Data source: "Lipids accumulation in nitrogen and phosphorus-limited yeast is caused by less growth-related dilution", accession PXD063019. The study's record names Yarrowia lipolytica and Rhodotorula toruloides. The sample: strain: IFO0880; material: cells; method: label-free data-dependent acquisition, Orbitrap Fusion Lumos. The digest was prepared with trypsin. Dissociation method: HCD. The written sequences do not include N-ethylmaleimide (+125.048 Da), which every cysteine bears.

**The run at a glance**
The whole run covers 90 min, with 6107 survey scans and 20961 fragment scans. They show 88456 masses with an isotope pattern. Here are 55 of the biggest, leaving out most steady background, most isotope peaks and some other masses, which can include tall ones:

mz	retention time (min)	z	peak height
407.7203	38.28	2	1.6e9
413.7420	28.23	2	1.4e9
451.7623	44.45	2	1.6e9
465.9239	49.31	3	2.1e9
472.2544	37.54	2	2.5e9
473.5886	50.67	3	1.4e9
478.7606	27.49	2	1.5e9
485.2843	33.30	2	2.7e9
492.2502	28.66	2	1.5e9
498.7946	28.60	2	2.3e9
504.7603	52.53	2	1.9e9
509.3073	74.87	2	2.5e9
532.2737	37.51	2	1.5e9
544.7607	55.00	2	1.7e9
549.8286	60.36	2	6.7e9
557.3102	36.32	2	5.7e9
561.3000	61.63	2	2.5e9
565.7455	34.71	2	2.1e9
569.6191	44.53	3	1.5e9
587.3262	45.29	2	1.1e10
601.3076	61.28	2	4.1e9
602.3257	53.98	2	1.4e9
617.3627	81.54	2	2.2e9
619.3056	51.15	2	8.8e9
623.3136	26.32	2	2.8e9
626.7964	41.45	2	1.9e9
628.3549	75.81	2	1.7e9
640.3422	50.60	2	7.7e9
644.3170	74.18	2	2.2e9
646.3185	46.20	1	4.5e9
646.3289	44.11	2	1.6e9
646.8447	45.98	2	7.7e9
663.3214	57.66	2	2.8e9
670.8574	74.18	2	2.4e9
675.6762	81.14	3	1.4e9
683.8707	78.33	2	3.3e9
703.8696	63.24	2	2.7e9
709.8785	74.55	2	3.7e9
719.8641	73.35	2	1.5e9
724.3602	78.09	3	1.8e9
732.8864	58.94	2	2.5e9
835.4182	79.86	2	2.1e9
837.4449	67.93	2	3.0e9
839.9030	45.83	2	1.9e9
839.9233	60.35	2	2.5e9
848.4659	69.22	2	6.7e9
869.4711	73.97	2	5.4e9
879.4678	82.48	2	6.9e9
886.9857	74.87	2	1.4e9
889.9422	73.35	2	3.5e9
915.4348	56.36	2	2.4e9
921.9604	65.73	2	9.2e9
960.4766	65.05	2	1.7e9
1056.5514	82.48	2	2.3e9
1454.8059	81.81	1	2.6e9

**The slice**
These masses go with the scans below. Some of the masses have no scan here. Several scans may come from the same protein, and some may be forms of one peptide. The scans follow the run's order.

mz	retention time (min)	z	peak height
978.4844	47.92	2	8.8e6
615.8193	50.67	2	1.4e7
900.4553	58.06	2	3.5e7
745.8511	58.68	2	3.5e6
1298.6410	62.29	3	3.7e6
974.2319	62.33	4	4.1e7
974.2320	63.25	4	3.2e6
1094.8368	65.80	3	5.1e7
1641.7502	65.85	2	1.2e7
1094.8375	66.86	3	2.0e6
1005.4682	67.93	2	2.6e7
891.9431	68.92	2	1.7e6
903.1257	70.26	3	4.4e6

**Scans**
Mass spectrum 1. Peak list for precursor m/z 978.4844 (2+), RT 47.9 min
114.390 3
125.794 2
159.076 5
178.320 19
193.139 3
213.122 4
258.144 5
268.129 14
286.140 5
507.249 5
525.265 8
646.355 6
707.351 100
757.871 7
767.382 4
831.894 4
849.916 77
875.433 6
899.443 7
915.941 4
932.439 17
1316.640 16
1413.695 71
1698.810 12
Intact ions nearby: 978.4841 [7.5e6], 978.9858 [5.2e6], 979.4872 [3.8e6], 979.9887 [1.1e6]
Shortlist: {"SAVPSTPPTSVGGGDGLAETR": "90%"}
Annotation: b2 159.076 | b3 258.144 | internal PST-H2O 268.129 | internal PST 286.140 | y11-H2O^2 507.249 | b6-H2O 525.265 | y6 646.355 | y15^2 707.351 | y16^2 757.871 | y18^2 849.916 | y19^2 899.443 | y10 932.439 | y14 1316.640 | y15 1413.695 | y18 1698.810

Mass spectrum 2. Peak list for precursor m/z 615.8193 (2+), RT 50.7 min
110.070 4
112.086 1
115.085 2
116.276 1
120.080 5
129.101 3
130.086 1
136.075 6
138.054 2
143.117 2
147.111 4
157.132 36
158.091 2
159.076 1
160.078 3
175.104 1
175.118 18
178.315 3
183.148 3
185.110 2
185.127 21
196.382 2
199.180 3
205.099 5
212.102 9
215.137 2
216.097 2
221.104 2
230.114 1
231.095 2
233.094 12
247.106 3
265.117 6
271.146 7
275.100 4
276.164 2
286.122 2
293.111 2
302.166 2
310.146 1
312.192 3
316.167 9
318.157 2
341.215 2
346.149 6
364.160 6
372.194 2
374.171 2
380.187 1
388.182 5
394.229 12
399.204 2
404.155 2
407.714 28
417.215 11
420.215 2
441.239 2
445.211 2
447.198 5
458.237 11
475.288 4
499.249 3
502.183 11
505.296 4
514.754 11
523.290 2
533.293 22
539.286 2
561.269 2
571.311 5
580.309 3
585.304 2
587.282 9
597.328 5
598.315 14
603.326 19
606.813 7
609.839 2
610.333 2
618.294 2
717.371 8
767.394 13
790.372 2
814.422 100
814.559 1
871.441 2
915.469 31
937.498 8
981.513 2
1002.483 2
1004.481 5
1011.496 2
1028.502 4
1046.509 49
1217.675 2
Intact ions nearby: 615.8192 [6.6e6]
Shortlist: {"AIMTPNPMVTR": "99%"}
Annotation: immonium R-NH3 112.086 | a2 157.132 | y1-NH3 158.091 | y1 175.118 | b2 185.127 | internal MT-CO 205.099 | internal PN 212.102 | internal MT 233.094 | y2 276.164 | y5^2 302.166 | b3 316.167 | b4-H2O 399.204 | y7^2 407.714 | b4 417.215 | y8^2 458.237 | y9-H2O^2 514.754 | y5 603.326 | precursor-H2O^2 606.813 | y6 717.371 | y7 814.422 | y8 915.469 | y9-H2O 1028.502 | y9 1046.509

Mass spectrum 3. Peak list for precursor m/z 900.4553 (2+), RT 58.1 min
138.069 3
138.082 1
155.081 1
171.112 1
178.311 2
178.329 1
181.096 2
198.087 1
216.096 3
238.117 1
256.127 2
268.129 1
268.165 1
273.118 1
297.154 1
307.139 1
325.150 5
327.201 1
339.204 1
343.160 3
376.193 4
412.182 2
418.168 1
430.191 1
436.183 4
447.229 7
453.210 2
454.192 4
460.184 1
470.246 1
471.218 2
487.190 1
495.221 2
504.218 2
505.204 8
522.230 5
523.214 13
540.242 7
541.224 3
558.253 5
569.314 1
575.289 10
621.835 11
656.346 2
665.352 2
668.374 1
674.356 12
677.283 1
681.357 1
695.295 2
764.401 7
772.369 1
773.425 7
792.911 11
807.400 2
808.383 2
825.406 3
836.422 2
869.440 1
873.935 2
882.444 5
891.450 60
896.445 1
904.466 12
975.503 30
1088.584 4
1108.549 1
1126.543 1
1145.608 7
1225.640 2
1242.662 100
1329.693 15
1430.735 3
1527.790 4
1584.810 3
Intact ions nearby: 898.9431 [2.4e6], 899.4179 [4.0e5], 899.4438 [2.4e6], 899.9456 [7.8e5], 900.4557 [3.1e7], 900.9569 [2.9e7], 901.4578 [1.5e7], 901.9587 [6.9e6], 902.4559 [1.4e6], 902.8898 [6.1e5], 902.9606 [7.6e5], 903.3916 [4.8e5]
Shortlist: {"QSGPTSPGIAMVVQAGGSR": "99%"}
Annotation: internal GP 155.081 | internal GI 171.112 | b2-H2O 198.087 | b2 216.096 | internal GPT-H2O 238.117 | internal GPT 256.127 | internal PGI 268.165 | b3 273.118 | internal VVQ 327.201 | internal PGIA 339.204 | internal SGPT 343.160 | y4 376.193 | y5 447.229 | b5-H2O 453.210 | b5-NH3 454.192 | internal PGIAM 470.246 | b5 471.218 | b6-H2O 540.242 | b6-NH3 541.224 | b6 558.253 | internal PGIAMV 569.314 | y6 575.289 | y13^2 621.835 | y7-H2O 656.346 | y14^2 665.352 | y7 674.356 | b8-NH3 695.295 | y16^2 764.401 | y8 773.425 | y17^2 792.911 | b9-H2O 807.400 | b9-NH3 808.383 | b9 825.406 | y18^2 836.422 | precursor-H2O^2 891.450 | b10 896.445 | y9 904.466 | y10 975.503 | y11 1088.584 | b12-H2O 1108.549 | b12 1126.543 | y12 1145.608 | y13 1242.662 | y14 1329.693 | y15 1430.735 | y16 1527.790 | y17 1584.810

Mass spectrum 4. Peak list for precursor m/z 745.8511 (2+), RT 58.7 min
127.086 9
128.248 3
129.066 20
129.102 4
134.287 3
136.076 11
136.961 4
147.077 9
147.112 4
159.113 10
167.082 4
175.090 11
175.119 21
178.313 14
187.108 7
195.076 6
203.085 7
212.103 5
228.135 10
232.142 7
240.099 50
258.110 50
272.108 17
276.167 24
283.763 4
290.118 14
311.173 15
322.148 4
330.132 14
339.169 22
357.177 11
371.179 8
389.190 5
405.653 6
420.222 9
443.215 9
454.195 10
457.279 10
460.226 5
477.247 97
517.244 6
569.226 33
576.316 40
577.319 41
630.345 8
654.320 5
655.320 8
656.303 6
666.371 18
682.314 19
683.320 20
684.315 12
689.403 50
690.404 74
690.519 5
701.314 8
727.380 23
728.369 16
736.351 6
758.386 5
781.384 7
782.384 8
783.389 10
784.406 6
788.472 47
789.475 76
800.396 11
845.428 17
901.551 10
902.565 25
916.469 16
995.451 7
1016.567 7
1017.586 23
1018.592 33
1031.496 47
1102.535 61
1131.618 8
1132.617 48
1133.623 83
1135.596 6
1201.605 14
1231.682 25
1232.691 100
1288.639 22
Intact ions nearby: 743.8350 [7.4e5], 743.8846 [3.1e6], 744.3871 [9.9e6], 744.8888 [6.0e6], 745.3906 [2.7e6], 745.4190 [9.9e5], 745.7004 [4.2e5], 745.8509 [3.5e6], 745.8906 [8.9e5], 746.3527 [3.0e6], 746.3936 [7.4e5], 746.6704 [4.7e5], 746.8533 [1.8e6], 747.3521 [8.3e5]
Shortlist: {"AMSVADASQLCAAK": "99%"}
Annotation: y1-H2O 129.102 | y1 147.112 | a2 175.090 | b2 203.085 | b3-H2O 272.108 | b3 290.118 | b4-H2O 371.179 | b4 389.190 | b5 460.226 | y4 517.244 | y5 630.345 | y6 758.386 | y7 845.428 | y8 916.469 | y9 1031.496 | y10 1102.535 | y11 1201.605 | y12 1288.639

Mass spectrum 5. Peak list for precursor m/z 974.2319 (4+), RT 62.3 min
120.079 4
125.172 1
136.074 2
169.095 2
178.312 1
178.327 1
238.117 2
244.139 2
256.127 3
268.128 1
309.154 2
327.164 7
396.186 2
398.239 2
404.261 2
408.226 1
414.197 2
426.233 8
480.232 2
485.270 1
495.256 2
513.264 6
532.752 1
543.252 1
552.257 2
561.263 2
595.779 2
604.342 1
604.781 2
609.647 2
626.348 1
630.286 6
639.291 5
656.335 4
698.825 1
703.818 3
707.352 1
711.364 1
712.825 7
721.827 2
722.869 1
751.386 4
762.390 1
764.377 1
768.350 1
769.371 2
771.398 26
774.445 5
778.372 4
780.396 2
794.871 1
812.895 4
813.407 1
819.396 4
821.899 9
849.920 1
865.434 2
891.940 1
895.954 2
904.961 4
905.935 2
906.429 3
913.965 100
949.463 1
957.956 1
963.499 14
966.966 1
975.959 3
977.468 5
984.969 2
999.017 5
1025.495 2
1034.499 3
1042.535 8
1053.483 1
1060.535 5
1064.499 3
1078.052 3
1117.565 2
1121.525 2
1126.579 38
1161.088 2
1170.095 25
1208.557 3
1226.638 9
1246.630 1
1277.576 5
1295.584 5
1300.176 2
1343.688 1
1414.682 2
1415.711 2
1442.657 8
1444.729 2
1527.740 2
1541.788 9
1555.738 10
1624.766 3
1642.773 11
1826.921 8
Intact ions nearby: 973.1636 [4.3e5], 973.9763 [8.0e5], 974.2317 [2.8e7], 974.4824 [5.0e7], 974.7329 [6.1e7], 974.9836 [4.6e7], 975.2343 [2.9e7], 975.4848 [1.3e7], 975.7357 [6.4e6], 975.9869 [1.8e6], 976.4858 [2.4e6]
Shortlist: {"SRPESVYSASGSSFISPASAVPSTPPTSVGGGDGLAETRK": "99%"}
Annotation: immonium F 120.079 | immonium Y 136.074 | internal PA 169.095 | internal SPA-H2O 238.117 | b2 244.139 | internal SPA 256.127 | internal PASA 327.164 | y3 404.261 | internal PASAV 426.233 | b9-H2O^2 480.232 | b10^2 532.752 | b11-H2O^2 552.257 | b11^2 561.263 | b12-H2O^2 595.779 | y5 604.342 | b12^2 604.781 | y19^3 609.647 | b13-H2O^2 639.291 | b6 656.335 | b14-H2O^2 712.825 | b14^2 721.827 | y15^2 722.869 | y24^3 751.386 | y16-H2O^2 762.390 | b15-H2O^2 769.371 | y16^2 771.398 | y7 774.445 | b15^2 778.372 | y25^3 780.396 | y17-NH3^2 813.407 | b7 819.396 | y18^2 865.434 | y19-H2O^2 904.961 | b18^2 905.935 | b8 906.429 | y19^2 913.965 | y20^2 963.499 | b20-H2O^2 975.959 | b9 977.468 | b20^2 984.969 | y21^2 999.017 | b21-H2O^2 1025.495 | b21^2 1034.499 | y22^2 1042.535 | y11 1060.535 | b10 1064.499 | y23^2 1078.052 | y24-H2O^2 1117.565 | b11 1121.525 | y24^2 1126.579 | y25-H2O^2 1161.088 | y25^2 1170.095 | b12 1208.557 | y26^2 1226.638 | y13 1246.630 | b13-H2O 1277.576 | b13 1295.584 | y27^2 1300.176 | y28^2 1343.688 | y30^2 1415.711 | b14 1442.657 | y15 1444.729 | a15 1527.740 | y16 1541.788 | b15 1555.738 | b16-H2O 1624.766 | b16 1642.773 | y19 1826.921

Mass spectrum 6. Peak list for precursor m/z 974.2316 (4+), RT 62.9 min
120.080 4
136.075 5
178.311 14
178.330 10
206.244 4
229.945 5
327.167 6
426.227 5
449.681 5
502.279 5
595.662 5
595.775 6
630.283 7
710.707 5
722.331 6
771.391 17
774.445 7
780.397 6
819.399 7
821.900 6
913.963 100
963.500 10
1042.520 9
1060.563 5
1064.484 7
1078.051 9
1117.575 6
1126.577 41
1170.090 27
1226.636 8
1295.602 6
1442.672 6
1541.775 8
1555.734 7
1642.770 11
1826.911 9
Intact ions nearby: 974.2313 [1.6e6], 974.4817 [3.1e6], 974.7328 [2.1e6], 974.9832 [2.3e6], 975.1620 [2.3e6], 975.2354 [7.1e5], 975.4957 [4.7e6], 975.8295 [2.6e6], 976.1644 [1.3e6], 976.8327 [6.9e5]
Same precursor as scan 5. Recurring here: that scan's y19^2, y20^2, y22^2, y23^2, y24^2, y25^2, y25^3 and y26^2.
Shortlist: {"SRPESVYSASGSSFISPASAVPSTPPTSVGGGDGLAETRK": "90%"}
Annotation: immonium F 120.080 | immonium Y 136.075 | internal PASA 327.167 | b12-H2O^2 595.775 | y16^2 771.391 | y7 774.445 | y25^3 780.397 | b7 819.399 | b16^2 821.900 | y19^2 913.963 | y20^2 963.500 | y22^2 1042.520 | b10 1064.484 | y23^2 1078.051 | y24-H2O^2 1117.575 | y24^2 1126.577 | y25^2 1170.090 | y26^2 1226.636 | b13 1295.602 | b14 1442.672 | y16 1541.775 | b15 1555.734 | b16 1642.770 | y19 1826.911

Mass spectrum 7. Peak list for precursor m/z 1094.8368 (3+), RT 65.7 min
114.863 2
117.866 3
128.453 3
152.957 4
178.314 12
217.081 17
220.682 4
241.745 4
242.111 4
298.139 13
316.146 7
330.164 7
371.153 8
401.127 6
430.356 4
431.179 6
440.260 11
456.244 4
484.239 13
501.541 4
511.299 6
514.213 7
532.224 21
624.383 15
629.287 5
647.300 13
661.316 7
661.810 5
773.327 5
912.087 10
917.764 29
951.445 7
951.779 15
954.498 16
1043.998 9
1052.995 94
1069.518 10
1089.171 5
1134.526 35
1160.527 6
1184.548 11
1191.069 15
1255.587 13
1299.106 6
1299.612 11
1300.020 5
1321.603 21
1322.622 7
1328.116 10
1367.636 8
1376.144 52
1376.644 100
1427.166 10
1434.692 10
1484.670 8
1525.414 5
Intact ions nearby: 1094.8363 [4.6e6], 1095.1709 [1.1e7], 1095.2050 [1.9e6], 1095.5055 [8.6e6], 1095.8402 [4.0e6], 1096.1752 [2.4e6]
Shortlist: {"DSIDTPGSELYPNDSASVIHDDGASDLAPAPR": "99%"}
Annotation: internal DT 217.081 | internal PGS 242.111 | b3-H2O 298.139 | b3 316.146 | internal IDT 330.164 | internal DTPG 371.153 | b4 431.179 | y4 440.260 | internal PGSEL 484.239 | y5 511.299 | b5-H2O 514.213 | b5 532.224 | y6 624.383 | internal PGSELY 647.300 | y13^2 661.316 | b8 773.327 | y10 954.498 | y21-H2O^2 1043.998 | y21^2 1052.995 | y11 1069.518 | precursor-NH3^3 1089.171 | y22^2 1134.526 | y12 1184.548 | y23^2 1191.069 | y24^2 1255.587 | y25^2 1299.106 | y25^2 isotope 1299.612 | y13 1321.603 | y27-NH3^2 1367.636 | y27^2 1376.144 | y27^2 isotope 1376.644 | y14 1434.692

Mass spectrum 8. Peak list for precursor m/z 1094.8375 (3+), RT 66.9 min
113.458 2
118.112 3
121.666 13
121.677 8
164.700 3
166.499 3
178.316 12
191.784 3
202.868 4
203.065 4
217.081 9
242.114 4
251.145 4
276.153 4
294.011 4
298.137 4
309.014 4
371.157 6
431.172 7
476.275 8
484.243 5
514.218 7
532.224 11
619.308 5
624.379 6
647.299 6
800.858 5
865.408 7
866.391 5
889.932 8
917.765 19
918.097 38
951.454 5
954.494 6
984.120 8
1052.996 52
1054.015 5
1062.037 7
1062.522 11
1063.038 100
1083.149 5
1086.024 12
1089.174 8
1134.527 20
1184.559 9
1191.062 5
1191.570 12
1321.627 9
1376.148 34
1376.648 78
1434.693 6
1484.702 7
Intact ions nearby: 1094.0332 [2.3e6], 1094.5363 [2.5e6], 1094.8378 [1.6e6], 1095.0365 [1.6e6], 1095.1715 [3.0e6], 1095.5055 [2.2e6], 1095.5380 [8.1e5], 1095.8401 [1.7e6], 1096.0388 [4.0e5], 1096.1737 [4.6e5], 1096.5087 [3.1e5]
The same precursor as scan 7. Shared peaks include that scan's y10, y12, y13, y14, y21^2, y22^2, y23^2 and y27^2.
Shortlist: {"DSIDTPGSELYPNDSASVIHDDGASDLAPAPR": "90%"}
Annotation: b2 203.065 | internal PGS 242.114 | b3-H2O 298.137 | internal DTPG 371.157 | b4 431.172 | b5-H2O 514.218 | b5 532.224 | y6 624.379 | internal PGSELY 647.299 | y18^2 889.932 | y10 954.494 | y21^2 1052.996 | precursor-NH3^3 1089.174 | y22^2 1134.527 | y12 1184.559 | y23^2 1191.062 | y23^2 isotope 1191.570 | y13 1321.627 | y27^2 1376.148 | y27^2 isotope 1376.648 | y14 1434.693

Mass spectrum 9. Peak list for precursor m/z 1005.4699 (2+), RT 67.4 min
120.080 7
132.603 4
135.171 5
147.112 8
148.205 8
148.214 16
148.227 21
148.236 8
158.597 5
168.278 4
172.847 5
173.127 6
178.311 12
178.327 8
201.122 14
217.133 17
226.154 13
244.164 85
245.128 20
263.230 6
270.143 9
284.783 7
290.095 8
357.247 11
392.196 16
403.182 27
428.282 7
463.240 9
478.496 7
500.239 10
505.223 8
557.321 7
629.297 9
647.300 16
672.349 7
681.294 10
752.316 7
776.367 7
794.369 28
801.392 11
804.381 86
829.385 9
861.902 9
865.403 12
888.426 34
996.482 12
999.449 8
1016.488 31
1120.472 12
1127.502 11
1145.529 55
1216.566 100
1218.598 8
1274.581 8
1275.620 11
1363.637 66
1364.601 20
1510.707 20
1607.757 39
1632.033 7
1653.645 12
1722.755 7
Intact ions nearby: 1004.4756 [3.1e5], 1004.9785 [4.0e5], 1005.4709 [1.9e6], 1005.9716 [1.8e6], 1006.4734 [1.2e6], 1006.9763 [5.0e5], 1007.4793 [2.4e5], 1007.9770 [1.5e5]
Shortlist: {"LSSDPFFAEQSEDEALPK": "99%"}
Annotation: immonium F 120.080 | y1 147.112 | a2 173.127 | b2 201.122 | internal PF-CO 217.133 | y2-H2O 226.154 | y2 244.164 | internal PF 245.128 | b3-H2O 270.143 | internal SSD 290.095 | y3 357.247 | internal PFF 392.196 | b4 403.182 | y4 428.282 | b5 500.239 | y5 557.321 | b6-H2O 629.297 | b6 647.300 | y6 672.349 | b7-H2O 776.367 | b7 794.369 | y7 801.392 | y14^2 804.381 | y15^2 861.902 | b8 865.403 | y8 888.426 | precursor-H2O^2 996.482 | y9-NH3 999.449 | y9 1016.488 | y10-H2O 1127.502 | y10 1145.529 | y11 1216.566 | y12 1363.637 | y13 1510.707 | y14 1607.757 | y15 1722.755

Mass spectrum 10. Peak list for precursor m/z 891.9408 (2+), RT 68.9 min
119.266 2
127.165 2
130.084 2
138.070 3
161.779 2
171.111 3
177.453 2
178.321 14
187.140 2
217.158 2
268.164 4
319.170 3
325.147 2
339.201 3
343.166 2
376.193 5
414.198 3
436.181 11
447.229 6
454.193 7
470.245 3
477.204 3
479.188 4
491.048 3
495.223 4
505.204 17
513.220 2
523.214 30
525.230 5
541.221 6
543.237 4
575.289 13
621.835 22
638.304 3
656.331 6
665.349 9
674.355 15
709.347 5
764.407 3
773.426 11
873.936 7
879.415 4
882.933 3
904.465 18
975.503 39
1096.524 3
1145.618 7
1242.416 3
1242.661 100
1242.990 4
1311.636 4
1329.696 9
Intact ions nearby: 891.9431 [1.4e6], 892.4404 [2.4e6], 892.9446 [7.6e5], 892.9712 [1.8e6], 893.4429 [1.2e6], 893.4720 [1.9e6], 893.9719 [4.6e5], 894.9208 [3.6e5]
Relative to scan 3, this peptide measures about 17.03 Da lighter. The peaks in common include that scan's y9, y10, y12, y13, y13^2, y14, y14^2 and y16^2. Shifted by that mass: scan 3's b5 to 454.193, b6 to 541.221, b10 to 879.415.
Shortlist: {"(-17.03)-QSGPTSPGIAMVVQAGGSR": "99%"}
Annotation: internal GI 171.111 | internal PGI 268.164 | y3 319.170 | internal PGIA 339.201 | y4 376.193 | b5-H2O 436.181 | y5 447.229 | b5 454.193 | internal PGIAM 470.245 | b6-H2O 523.214 | b6 541.221 | y6 575.289 | y13^2 621.835 | y14^2 665.349 | y7 674.355 | y16^2 764.407 | y8 773.426 | b10 879.415 | precursor-H2O^2 882.933 | y9 904.465 | y10 975.503 | y12 1145.618 | y13 1242.661 | y14 1329.696

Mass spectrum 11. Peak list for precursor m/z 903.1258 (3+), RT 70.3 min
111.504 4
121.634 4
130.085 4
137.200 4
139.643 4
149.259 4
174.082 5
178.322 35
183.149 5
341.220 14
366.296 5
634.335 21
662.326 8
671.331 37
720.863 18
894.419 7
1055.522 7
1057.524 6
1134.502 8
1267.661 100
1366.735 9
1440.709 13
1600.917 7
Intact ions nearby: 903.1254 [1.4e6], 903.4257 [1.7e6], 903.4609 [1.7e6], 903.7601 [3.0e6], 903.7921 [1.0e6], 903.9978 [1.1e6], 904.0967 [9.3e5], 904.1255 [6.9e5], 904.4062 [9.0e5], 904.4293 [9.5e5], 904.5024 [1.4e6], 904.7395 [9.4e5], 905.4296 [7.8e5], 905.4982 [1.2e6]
Shortlist: {"RPGQASSVGGASSQAVPIVDDGTYLFK": "60%"}
Annotation: y1-NH3 130.085 | y11^2 634.335 | b15-H2O^2 662.326 | b15^2 671.331 | b16^2 720.863 | b12 1055.522 | y9 1057.524 | y11 1267.661 | y12 1366.735 | b16 1440.709

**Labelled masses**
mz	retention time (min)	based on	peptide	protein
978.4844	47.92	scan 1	SAVPSTPPTSVGGGDGLAETR	Uncharacterized protein (A0A0K3CDS1)
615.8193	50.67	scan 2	AIMTPNPMVTR	Uncharacterized protein (A0A0K3CDS1)
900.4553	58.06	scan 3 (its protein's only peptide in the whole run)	QSGPTSPGIAMVVQAGGSR	BY PROTMAP: gi|472586995|gb|EMS24494.1| differentiation regulator, Nrd1 [Rhodosporidium toruloides NP11] gi|647394820|emb|CDR36054.1| RHTO0S01e13190g1_1 [Rhodosporidium toruloides] (A0A0K3CDQ9) (rests on one peptide)
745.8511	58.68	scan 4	AMSVADASQLCAAK	Uncharacterized protein (A0A0K3CDS1)
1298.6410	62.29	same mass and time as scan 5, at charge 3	SRPESVYSASGSSFISPASAVPSTPPTSVGGGDGLAETRK	Uncharacterized protein (A0A0K3CDS1)
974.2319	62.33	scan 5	SRPESVYSASGSSFISPASAVPSTPPTSVGGGDGLAETRK	Uncharacterized protein (A0A0K3CDS1)
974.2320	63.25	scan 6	SRPESVYSASGSSFISPASAVPSTPPTSVGGGDGLAETRK	Uncharacterized protein (A0A0K3CDS1)
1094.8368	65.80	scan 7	DSIDTPGSELYPNDSASVIHDDGASDLAPAPR	Uncharacterized protein (A0A0K3CDS1)
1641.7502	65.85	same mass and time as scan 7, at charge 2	DSIDTPGSELYPNDSASVIHDDGASDLAPAPR	Uncharacterized protein (A0A0K3CDS1)
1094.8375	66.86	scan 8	DSIDTPGSELYPNDSASVIHDDGASDLAPAPR	Uncharacterized protein (A0A0K3CDS1)
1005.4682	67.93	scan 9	LSSDPFFAEQSEDEALPK	Uncharacterized protein (A0A0K3CDS1)
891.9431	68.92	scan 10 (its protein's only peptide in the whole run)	(-17.03)-QSGPTSPGIAMVVQAGGSR	BY PROTMAP: gi|472586995|gb|EMS24494.1| differentiation regulator, Nrd1 [Rhodosporidium toruloides NP11] gi|647394820|emb|CDR36054.1| RHTO0S01e13190g1_1 [Rhodosporidium toruloides] (A0A0K3CDQ9) (rests on one peptide)
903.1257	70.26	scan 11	RPGQASSVGGASSQAVPIVDDGTYLFK (uncertain)	Uncharacterized protein (A0A0K3CDS1), if the peptide is right

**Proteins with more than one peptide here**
- Scans 1, 2, 4, 5, 6, 7, 8 and 9: 6 peptides of Uncharacterized protein (FGENESH: predicted gene_5.106, A0A0K3CDS1). These scans cover residues 803-842, 912-925, 966-976, 1264-1295 and 1351-1368 of its 1559 residues. Scan 11 may belong here too.